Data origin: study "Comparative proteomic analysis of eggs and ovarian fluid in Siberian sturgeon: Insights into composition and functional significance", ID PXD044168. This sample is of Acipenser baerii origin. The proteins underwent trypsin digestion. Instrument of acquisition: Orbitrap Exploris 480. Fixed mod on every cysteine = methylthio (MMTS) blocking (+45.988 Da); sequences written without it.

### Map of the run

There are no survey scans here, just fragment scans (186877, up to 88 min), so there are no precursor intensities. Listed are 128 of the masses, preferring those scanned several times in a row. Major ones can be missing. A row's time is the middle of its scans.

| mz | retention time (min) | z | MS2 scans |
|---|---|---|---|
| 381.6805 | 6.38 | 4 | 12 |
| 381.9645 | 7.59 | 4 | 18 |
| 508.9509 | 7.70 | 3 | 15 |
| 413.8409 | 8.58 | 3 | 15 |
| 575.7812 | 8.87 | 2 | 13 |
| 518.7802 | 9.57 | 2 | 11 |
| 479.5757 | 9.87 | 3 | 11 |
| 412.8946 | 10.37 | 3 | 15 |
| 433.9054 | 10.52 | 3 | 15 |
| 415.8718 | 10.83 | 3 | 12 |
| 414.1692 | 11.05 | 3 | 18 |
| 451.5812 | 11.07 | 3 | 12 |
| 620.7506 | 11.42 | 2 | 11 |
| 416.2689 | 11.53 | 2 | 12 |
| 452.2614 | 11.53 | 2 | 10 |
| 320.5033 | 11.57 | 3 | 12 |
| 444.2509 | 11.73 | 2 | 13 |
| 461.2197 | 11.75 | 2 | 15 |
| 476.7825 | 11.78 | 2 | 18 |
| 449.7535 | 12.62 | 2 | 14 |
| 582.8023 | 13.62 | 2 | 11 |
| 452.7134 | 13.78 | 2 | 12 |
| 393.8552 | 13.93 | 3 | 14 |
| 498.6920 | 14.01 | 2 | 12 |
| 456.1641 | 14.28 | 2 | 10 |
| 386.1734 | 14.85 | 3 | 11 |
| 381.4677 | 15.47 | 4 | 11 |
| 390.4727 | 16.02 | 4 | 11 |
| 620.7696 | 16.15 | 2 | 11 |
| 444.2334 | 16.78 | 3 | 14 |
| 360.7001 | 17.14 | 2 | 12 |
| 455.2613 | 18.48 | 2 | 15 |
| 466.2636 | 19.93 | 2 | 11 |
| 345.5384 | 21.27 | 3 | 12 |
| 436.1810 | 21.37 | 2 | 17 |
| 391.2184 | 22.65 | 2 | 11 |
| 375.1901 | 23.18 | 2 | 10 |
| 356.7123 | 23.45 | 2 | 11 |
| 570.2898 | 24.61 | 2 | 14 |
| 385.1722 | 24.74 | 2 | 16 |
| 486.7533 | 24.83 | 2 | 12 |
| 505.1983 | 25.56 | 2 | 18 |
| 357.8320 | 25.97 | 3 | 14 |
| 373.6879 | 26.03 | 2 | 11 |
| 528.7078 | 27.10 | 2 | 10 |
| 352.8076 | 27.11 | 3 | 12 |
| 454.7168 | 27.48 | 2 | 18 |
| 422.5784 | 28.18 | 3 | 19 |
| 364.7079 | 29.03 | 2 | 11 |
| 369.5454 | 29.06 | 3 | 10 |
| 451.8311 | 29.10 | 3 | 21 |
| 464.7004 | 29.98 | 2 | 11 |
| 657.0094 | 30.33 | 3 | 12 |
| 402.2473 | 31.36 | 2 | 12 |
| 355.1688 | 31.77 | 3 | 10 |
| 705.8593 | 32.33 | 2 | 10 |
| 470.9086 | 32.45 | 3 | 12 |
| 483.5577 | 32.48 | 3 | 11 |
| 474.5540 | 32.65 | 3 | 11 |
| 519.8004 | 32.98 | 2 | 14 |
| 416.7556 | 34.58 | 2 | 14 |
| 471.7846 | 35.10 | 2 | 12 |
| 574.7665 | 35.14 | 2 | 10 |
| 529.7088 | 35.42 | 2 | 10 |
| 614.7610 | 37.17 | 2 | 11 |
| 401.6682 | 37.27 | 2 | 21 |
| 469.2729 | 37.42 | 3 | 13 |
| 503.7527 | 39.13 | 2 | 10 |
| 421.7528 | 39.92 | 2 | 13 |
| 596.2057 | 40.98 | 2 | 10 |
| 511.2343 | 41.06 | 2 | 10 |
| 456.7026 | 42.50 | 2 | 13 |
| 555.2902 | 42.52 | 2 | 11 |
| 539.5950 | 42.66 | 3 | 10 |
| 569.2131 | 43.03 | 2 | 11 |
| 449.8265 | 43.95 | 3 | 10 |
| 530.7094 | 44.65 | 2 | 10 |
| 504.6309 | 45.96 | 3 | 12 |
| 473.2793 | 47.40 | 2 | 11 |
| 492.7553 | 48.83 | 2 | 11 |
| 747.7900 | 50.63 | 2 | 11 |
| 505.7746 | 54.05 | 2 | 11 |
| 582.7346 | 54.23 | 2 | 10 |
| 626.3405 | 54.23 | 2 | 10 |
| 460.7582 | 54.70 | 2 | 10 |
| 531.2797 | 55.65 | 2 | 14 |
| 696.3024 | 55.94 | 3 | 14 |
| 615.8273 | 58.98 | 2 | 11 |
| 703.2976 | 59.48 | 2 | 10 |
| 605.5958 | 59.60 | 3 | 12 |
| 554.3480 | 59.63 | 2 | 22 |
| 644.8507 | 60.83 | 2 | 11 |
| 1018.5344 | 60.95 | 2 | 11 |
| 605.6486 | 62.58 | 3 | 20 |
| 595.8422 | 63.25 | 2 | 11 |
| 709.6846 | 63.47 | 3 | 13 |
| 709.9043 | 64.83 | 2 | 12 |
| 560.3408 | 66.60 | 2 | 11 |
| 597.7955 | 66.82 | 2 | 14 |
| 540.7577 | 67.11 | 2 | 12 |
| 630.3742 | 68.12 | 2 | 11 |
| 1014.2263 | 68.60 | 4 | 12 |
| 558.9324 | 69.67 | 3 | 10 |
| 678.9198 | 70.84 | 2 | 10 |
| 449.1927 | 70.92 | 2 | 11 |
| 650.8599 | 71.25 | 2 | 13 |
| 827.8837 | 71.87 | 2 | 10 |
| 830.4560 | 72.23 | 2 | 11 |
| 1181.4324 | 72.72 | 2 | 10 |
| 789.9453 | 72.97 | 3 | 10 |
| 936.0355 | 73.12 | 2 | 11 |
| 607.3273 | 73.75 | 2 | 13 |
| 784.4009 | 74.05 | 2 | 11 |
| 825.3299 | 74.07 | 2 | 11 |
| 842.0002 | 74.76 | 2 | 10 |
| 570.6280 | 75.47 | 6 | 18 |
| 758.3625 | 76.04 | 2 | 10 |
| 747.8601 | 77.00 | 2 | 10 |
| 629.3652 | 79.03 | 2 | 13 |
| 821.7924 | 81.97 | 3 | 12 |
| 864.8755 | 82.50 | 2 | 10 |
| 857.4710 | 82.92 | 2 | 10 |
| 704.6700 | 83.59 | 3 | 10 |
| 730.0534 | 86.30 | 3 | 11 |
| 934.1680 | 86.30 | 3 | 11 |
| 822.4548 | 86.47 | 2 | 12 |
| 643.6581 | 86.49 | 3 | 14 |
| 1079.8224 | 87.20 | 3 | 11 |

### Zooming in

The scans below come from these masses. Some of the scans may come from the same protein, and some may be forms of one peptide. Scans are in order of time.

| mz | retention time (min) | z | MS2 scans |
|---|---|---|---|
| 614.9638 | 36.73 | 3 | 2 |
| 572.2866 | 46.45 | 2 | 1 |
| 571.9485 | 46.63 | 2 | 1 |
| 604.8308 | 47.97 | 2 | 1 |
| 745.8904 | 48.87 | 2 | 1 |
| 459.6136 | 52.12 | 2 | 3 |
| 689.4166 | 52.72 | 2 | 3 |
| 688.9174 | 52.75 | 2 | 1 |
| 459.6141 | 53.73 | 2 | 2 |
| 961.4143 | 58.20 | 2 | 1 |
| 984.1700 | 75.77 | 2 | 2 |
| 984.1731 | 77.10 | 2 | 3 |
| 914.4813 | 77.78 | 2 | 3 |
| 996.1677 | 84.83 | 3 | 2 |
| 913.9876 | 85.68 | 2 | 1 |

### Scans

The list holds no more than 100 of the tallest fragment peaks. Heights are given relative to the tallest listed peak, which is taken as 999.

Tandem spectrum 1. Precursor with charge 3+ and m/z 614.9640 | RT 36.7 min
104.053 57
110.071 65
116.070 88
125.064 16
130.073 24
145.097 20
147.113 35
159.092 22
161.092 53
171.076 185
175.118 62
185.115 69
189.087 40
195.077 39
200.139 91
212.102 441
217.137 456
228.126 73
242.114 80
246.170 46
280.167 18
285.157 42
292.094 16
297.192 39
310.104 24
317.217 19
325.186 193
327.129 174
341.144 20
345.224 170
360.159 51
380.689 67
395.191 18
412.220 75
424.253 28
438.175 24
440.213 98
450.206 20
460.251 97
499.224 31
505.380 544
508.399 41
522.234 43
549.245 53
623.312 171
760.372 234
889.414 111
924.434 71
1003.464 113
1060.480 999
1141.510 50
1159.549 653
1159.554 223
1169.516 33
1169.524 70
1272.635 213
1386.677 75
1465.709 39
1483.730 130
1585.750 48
Candidates, best first:
#1 IMDPNIVGNEHYDVAR: high
Peak labels: {"175.118": "y1", "345.224": "y3", "460.251": "y4", "623.312": "y5", "760.372": "y6", "380.689": "y6 2+", "889.414": "y7", "1003.464": "y8", "1060.480": "y9", "1159.549": "y10", "1272.635": "y11", "1386.677": "y12", "1483.730": "y13", "360.159": "b3", "522.234": "y9-NH3 2+", "1465.709": "y13-H2O", "217.137": "a2", "212.102": "int PN", "325.186": "int PNI", "327.129": "int DPN", "424.253": "int PNIV", "438.175": "int GNEH", "440.213": "int DPNI", "104.053": "imm(M)", "110.071": "imm(H)"}

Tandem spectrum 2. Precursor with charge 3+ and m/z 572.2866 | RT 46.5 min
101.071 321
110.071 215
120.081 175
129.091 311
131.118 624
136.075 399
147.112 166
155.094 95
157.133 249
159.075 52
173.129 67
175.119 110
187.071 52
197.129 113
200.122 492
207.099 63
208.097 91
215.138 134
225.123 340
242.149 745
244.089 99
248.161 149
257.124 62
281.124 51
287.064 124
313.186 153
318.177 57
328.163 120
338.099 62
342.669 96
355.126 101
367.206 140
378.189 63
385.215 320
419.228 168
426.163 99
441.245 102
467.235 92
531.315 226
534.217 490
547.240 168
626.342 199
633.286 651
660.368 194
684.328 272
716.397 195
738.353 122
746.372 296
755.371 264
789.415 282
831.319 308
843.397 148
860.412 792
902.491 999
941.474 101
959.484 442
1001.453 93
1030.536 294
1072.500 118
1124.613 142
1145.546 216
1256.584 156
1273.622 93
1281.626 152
Candidates, best first:
#1 LQAQQDAVNIVCHTK via the M+1 peak: high
Peak labels: {"147.112": "y1", "248.161": "y2", "385.215": "y3", "534.217": "y4", "633.286": "y5", "746.372": "y6", "860.412": "y7", "959.484": "y8", "1030.536": "y9", "1145.546": "y10", "1273.622": "y11", "242.149": "b2", "313.186": "b3", "441.245": "b4", "684.328": "b6", "755.371": "b7", "367.206": "y3-H2O", "843.397": "y7-NH3", "941.474": "y8-H2O", "1256.584": "y11-NH3", "225.123": "b2-NH3", "738.353": "b7-NH3", "159.075": "int DA-CO", "187.071": "int DA", "257.124": "int QQ", "287.064": "int CH", "328.163": "int QAQ", "101.071": "imm(Q)", "110.071": "imm(H)"}

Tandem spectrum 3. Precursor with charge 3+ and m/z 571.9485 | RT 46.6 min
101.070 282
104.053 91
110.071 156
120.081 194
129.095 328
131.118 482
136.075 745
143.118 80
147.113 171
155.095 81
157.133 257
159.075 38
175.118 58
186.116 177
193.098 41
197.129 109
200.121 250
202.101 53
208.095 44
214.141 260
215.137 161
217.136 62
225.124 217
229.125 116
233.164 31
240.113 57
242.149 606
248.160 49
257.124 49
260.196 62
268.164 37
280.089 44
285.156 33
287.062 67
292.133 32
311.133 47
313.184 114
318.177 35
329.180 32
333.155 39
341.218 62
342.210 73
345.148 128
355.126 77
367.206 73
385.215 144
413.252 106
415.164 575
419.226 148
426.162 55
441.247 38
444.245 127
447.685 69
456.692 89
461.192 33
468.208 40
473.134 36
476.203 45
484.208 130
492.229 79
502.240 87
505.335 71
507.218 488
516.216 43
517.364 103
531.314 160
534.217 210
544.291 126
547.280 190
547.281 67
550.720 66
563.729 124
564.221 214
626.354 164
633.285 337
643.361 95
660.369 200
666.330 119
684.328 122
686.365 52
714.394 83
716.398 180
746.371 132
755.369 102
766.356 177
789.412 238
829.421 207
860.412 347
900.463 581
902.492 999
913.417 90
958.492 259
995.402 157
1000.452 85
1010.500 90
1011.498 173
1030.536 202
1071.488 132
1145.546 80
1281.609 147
Candidates, best first:
#1 LQAQQDAVNIVCHTK: fairly high
Peak labels: {"147.113": "y1", "248.160": "y2", "385.215": "y3", "534.217": "y4", "633.285": "y5", "746.371": "y6", "860.412": "y7", "1145.546": "y10", "242.149": "b2", "313.184": "b3", "441.247": "b4", "684.328": "b6", "755.369": "b7", "367.206": "y3-H2O", "225.124": "b2-NH3", "413.252": "a4", "285.156": "int AVN", "476.203": "int NIVC", "101.070": "imm(Q)", "110.071": "imm(H)"}
Likely also present: IQLELQTGNK/2 at m/z 572.32, with y3 318.177, y4 419.226, y5 547.281, y6 660.369, y7 789.412, y8 902.492

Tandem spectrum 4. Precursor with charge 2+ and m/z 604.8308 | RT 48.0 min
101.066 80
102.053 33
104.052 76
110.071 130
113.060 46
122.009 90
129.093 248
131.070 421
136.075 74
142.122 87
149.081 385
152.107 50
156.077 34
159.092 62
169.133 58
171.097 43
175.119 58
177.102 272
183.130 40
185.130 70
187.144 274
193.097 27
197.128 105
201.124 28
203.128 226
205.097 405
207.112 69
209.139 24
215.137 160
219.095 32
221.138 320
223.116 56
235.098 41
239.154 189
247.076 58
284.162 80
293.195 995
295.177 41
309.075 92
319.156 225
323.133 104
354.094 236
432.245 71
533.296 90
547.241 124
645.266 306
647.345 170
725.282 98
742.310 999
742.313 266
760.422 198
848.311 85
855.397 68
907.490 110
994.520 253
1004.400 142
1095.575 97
Candidates, best first:
#1 LTSFINTLN(deam)GK: fairly high
Peak labels: {"319.156": "y3", "432.245": "y4", "533.296": "y5", "647.345": "y6", "760.422": "y7", "907.490": "y8", "994.520": "y9", "1095.575": "y10", "215.137": "b2", "197.128": "b2-H2O", "284.162": "b3-H2O", "187.144": "a2"}

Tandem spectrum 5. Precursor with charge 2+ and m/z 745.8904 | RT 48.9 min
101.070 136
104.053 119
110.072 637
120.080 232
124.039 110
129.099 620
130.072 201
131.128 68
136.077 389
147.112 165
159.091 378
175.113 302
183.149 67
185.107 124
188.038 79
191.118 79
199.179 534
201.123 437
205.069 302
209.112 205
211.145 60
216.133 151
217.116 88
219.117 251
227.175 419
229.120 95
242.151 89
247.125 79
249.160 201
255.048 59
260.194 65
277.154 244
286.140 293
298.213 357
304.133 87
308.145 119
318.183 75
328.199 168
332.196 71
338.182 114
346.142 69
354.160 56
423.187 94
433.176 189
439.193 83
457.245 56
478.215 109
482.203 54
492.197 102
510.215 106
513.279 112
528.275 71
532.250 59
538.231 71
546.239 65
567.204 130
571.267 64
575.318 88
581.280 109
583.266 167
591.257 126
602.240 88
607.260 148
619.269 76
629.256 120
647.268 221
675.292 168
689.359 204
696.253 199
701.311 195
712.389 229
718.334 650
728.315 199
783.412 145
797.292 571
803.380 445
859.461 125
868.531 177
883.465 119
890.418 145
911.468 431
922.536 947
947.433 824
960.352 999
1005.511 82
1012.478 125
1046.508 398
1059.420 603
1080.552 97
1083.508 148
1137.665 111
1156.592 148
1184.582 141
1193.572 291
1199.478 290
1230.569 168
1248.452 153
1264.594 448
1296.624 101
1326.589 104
Candidates, best first:
#1 IIAFVGSPVEDSEK: high
Peak labels: {"147.112": "y1", "478.215": "y4", "607.260": "y5", "803.380": "y7", "890.418": "y8", "947.433": "y9", "1046.508": "y10", "1193.572": "y11", "1264.594": "y12", "689.359": "y13 2+", "227.175": "b2", "298.213": "b3", "199.179": "a2", "318.183": "int AFV", "332.196": "int IAF", "120.080": "imm(F)"}
Likely also present: DIGM(ox)VYTEQCDR/2 at m/z 746.30, with b2 229.120, b3 286.140, b4 433.176, y4 567.204, y6 797.292, y7 960.352, y8 1059.420

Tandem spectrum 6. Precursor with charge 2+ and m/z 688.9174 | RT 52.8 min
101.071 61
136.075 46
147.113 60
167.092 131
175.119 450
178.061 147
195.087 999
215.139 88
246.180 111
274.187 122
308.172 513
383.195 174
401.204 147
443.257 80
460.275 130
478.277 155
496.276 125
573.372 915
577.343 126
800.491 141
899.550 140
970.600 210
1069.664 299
Candidates, best first:
#1 GHIVAVIGAVVDVK: high
Peak labels: {"147.113": "y1", "246.180": "y2", "460.275": "y4", "800.491": "y8", "899.550": "y9", "970.600": "y10", "1069.664": "y11", "195.087": "b2", "308.172": "b3", "478.277": "b5", "577.343": "b6", "443.257": "y4-NH3", "167.092": "a2"}

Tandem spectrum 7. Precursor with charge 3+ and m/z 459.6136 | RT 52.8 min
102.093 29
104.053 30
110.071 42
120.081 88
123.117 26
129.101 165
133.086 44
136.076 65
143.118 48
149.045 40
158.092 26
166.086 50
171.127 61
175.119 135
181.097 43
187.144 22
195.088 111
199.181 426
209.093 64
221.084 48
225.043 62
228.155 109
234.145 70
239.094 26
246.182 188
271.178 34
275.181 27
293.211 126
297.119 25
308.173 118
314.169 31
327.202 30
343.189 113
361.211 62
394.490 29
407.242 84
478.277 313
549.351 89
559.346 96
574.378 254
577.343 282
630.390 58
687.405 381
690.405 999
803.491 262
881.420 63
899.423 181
Same neutral mass as scan 6, in a different charge state and at about the same time. Recurring here: that scan's b2, b3, b5, b6 and y2.
Candidates, best first:
#1 GHIVAVIGAVVDVK: high
Peak labels: {"246.182": "y2", "361.211": "y3", "559.346": "y5", "630.390": "y6", "687.405": "y7", "195.088": "b2", "308.173": "b3", "407.242": "b4", "478.277": "b5", "577.343": "b6", "129.101": "y1-H2O", "549.351": "a6", "314.169": "int VVD", "327.202": "int GAVV", "110.071": "imm(H)"}

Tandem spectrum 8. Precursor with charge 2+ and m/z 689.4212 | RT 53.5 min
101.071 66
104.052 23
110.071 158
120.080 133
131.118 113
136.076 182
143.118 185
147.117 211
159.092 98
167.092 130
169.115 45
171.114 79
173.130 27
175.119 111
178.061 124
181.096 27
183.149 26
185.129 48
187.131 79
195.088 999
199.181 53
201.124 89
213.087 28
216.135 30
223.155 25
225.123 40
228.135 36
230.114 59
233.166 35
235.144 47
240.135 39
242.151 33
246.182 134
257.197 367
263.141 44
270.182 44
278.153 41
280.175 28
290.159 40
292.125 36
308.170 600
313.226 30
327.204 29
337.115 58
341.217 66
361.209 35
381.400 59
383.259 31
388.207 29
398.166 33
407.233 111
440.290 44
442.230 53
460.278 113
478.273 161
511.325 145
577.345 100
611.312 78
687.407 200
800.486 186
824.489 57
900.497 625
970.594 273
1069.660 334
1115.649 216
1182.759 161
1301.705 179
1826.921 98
Candidates, best first:
#1 GHIVAVIGAVVDVK via the M+1 peak: high
Peak labels: {"246.182": "y2", "361.209": "y3", "460.278": "y4", "687.407": "y7", "800.486": "y8", "970.594": "y10", "1069.660": "y11", "1182.759": "y12", "195.088": "b2", "308.170": "b3", "407.233": "b4", "478.273": "b5", "577.345": "b6", "290.159": "b3-H2O", "167.092": "a2", "280.175": "a3", "143.118": "int VA-CO", "171.114": "int VA", "228.135": "int GAV", "242.151": "int IGA", "270.182": "int VAV", "327.204": "int GAVV", "341.217": "int AVIG", "110.071": "imm(H)"}

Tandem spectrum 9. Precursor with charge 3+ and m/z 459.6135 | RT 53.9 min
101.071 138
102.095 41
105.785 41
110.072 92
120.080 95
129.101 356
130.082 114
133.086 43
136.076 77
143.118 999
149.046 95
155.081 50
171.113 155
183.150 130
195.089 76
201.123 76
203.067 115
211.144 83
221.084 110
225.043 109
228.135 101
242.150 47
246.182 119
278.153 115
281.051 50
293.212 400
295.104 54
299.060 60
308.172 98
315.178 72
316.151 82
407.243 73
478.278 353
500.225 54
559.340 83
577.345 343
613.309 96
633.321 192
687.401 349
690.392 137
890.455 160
Same precursor as scan 7. Shared peaks include that scan's b2, b3, b4, b5, b6, y2, y5 and y7.
Candidates, best first:
#1 GHIVAVIGAVVDVK: high
Peak labels: {"246.182": "y2", "559.340": "y5", "687.401": "y7", "195.089": "b2", "308.172": "b3", "407.243": "b4", "478.278": "b5", "577.345": "b6", "129.101": "y1-H2O", "228.135": "int GAV", "242.150": "int IGA", "110.072": "imm(H)"}

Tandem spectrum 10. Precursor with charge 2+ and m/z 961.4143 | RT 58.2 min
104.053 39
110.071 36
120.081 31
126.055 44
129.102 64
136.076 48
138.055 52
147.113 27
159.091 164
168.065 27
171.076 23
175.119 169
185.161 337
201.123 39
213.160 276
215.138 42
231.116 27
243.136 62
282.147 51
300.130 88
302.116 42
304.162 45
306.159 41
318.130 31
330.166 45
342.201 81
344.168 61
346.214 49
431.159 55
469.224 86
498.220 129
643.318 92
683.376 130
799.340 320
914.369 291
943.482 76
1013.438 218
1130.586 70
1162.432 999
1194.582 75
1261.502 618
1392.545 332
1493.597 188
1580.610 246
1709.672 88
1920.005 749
Candidates, best first:
#1 VLESTMVCVDNSEYMR: high
Peak labels: {"175.119": "y1", "306.159": "y2", "469.224": "y3", "799.340": "y6", "914.369": "y7", "1013.438": "y8", "1162.432": "y9", "1261.502": "y10", "1392.545": "y11", "1493.597": "y12", "1580.610": "y13", "1709.672": "y14", "213.160": "b2", "342.201": "b3", "498.220": "y8-H2O 2+", "643.318": "b6-H2O", "215.138": "int LE-CO", "231.116": "int MV", "243.136": "int LE", "318.130": "int EST", "330.166": "int LES", "104.053": "imm(M)", "136.076": "imm(Y)"}

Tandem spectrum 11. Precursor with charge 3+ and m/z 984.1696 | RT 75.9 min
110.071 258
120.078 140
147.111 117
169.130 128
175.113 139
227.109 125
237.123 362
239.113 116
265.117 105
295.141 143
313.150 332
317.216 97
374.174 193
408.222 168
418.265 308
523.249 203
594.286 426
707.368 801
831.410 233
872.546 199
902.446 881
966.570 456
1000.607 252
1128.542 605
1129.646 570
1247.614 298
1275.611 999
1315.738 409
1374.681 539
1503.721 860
Candidates, best first:
#1 HTAAIHAEAPEFVEMSVEQEILVTGIK via the M+1 peak: high
Peak labels: {"147.111": "y1", "317.216": "y3", "418.265": "y4", "872.546": "y8", "1000.607": "y9", "1129.646": "y10", "1315.738": "y12", "239.113": "b2", "831.410": "b8", "902.446": "b9", "1128.542": "b11", "1275.611": "b12", "1374.681": "b13", "1503.721": "b14", "1247.614": "a12", "374.174": "int PEF", "110.071": "imm(H)"}

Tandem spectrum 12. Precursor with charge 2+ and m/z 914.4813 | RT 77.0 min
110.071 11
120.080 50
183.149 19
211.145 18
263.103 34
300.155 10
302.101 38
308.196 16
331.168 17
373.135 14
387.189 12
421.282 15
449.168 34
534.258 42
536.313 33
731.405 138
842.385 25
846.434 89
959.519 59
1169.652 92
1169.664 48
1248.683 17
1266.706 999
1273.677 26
Candidates, best first:
#1 FDEGLPPILN(deam)ALEVSGR: fairly high
Peak labels: {"731.405": "y7", "846.434": "y8", "959.519": "y9", "1169.652": "y11", "1266.706": "y12", "263.103": "b2", "449.168": "b4", "183.149": "int LP-CO", "211.145": "int LP", "300.155": "int EGL", "302.101": "int DEG", "308.196": "int LPP", "421.282": "int LPPI", "120.080": "imm(F)"}

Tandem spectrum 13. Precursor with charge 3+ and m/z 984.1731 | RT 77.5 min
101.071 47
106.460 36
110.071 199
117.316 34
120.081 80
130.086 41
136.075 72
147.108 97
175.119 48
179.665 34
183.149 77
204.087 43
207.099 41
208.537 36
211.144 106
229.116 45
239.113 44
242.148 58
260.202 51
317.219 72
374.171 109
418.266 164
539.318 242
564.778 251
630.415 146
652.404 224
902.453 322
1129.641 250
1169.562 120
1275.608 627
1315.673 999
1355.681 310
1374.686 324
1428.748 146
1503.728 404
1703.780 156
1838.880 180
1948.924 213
Candidates, best first:
#1 HTAAIHAEAPEFVEMSVEQEILVTGIK via the M+1 peak: fairly high
Peak labels: {"260.202": "y2", "317.219": "y3", "418.266": "y4", "630.415": "y6", "1129.641": "y10", "239.113": "b2", "902.453": "b9", "564.778": "b11 2+", "1275.608": "b12", "1374.686": "b13", "1503.728": "b14", "130.086": "y1-NH3", "1428.748": "y13-H2O", "1703.780": "b16-H2O", "229.116": "int VE", "374.171": "int PEF", "101.071": "imm(Q)", "110.071": "imm(H)", "120.081": "imm(F)"}

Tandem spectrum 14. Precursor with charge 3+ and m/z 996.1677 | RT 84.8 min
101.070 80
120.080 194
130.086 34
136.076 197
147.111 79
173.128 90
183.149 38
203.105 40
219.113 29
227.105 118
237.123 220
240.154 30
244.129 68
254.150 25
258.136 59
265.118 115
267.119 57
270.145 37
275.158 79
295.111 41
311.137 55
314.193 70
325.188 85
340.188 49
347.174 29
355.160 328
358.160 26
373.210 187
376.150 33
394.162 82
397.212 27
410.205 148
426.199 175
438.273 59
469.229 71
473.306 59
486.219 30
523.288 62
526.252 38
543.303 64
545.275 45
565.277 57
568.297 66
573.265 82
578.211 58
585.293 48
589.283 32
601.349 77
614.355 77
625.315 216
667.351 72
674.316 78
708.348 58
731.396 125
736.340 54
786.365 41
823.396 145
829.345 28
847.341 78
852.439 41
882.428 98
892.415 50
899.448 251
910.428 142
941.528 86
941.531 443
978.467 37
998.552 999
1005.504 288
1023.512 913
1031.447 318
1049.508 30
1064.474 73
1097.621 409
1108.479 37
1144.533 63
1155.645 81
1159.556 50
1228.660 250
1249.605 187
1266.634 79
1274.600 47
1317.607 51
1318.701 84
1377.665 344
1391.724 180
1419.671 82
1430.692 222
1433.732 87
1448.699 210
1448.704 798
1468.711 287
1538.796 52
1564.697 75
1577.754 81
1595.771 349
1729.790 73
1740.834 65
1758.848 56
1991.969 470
Candidates, best first:
#1 SILAGEHDSLPEQAFYMVGPIEEVVQK: high
Peak labels: {"147.111": "y1", "473.306": "y4", "731.396": "y6", "941.531": "y8", "998.552": "y9", "1097.621": "y10", "1228.660": "y11", "1391.724": "y12", "1538.796": "y13", "823.396": "b8", "910.428": "b9", "1023.512": "b10", "1249.605": "b12", "1377.665": "b13", "1448.699": "b14", "1595.771": "b15", "1758.848": "b16", "130.086": "y1-NH3", "892.415": "b9-H2O", "1005.504": "b10-H2O", "1430.692": "b14-H2O", "1577.754": "b15-H2O", "1740.834": "b16-H2O", "173.128": "a2", "882.428": "a9", "219.113": "int AF", "227.105": "int PE", "254.150": "int VGP", "295.111": "int YM", "311.137": "int FY", "340.188": "int LPE", "347.174": "int QAF", "355.160": "int PEQ", "358.160": "int EEV", "426.199": "int PEQA", "469.229": "int PIEE", "568.297": "int PIEEV", "573.265": "int PEQAF", "101.070": "imm(Q)", "120.080": "imm(F)", "136.076": "imm(Y)"}

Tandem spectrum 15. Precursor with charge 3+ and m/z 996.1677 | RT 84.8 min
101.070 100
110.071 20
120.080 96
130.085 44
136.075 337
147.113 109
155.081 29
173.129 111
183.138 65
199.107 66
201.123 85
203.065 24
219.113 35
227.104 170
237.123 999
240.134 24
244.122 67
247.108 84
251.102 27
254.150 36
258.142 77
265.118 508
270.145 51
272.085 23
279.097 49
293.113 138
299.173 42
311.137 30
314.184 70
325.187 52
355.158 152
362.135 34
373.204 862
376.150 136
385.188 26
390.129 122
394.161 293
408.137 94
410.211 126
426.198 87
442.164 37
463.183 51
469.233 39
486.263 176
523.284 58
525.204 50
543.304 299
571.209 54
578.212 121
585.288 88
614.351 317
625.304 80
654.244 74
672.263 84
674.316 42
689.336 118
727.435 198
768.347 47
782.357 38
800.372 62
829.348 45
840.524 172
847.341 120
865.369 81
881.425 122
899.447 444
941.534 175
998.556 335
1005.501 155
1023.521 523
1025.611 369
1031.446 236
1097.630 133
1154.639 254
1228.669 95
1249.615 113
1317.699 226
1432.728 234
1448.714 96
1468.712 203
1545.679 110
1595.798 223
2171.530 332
The same precursor as scan 14 and at about the same time. Shared peaks include scan 14's b12, b14, b15, y1, y8, y9, y10 and y11.
Candidates, best first:
#1 SILAGEHDSLPEQAFYMVGPIEEVVQK: fairly high
Peak labels: {"147.113": "y1", "941.534": "y8", "998.556": "y9", "1097.630": "y10", "1228.669": "y11", "201.123": "b2", "1023.521": "b10", "1249.615": "b12", "625.304": "b12 2+", "689.336": "b13 2+", "1448.714": "b14", "1595.798": "b15", "130.085": "y1-NH3", "258.142": "y2-NH3", "1005.501": "b10-H2O", "173.129": "a2", "254.150": "int VGP", "426.198": "int PEQA", "469.233": "int PIEE", "101.070": "imm(Q)", "110.071": "imm(H)", "120.080": "imm(F)", "136.075": "imm(Y)"}

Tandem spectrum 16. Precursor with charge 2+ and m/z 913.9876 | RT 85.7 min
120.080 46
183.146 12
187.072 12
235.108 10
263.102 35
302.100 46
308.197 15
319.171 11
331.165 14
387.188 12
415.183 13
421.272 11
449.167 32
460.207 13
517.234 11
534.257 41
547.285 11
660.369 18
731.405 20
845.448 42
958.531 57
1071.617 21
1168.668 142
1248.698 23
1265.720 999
Compared with scan 12, the neutral mass is about 0.99 Da lighter. The peaks in common include that scan's b2, b4 and y7. Shifted by that mass: that scan's y8 to 845.448, y9 to 958.531, y11 to 1168.668, y12 to 1265.720.
Candidates, best first:
#1 FDEGLPPILNALEVSGR: high
Peak labels: {"319.171": "y3", "547.285": "y5", "660.369": "y6", "731.405": "y7", "845.448": "y8", "958.531": "y9", "1071.617": "y10", "1168.668": "y11", "1265.720": "y12", "263.102": "b2", "449.167": "b4", "1248.698": "y12-NH3", "235.108": "a2", "187.072": "int EG", "302.100": "int DEG", "308.197": "int LPP", "415.183": "int DEGL", "120.080": "imm(F)"}

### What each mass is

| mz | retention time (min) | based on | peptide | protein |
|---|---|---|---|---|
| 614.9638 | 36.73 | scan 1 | IMDPNIVGNEHYDVAR | ATP5F1B |
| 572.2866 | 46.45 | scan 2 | LQAQQDAVNIVCHTK via the M+1 peak | PSMD4 |
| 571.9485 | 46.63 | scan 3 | LQAQQDAVNIVCHTK | PSMD4 |
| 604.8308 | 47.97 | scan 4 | LTSFINTLN(deam)GK | PSMD4 |
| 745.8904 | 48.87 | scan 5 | IIAFVGSPVEDSEK | PSMD4 |
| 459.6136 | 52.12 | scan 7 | GHIVAVIGAVVDVK | ATP5F1B |
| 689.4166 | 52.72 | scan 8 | GHIVAVIGAVVDVK via the M+1 peak | ATP5F1B |
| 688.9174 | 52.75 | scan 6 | GHIVAVIGAVVDVK | ATP5F1B |
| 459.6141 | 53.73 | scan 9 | GHIVAVIGAVVDVK | ATP5F1B |
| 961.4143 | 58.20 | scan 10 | VLESTMVCVDNSEYMR | PSMD4 |
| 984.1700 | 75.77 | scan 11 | HTAAIHAEAPEFVEMSVEQEILVTGIK via the M+1 peak | ATP5F1B |
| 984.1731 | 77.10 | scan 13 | HTAAIHAEAPEFVEMSVEQEILVTGIK via the M+1 peak | ATP5F1B |
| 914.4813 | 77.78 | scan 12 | FDEGLPPILN(deam)ALEVSGR | ATP5F1B |
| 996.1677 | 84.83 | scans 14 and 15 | SILAGEHDSLPEQAFYMVGPIEEVVQK | a variant or close relative of ATP5F1B |
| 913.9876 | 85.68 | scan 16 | FDEGLPPILNALEVSGR | ATP5F1B |

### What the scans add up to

- Scans 1, 6, 7, 8, 9, 11, 12, 13, 14, 15 and 16: 5 peptides of ATP synthase subunit beta (ATP5F1B, A0AAD8G2C7, Acipenser oxyrinchus) or of its close relatives.
- Scans 2, 3, 4, 5 and 10: 4 peptides of 26S proteasome non-ATPase regulatory subunit 4 (PSMD4, A0AAD8CKB8, Acipenser oxyrinchus). These scans cover residues 2-17, 26-40, 109-122 and 153-163 of its 383 residues.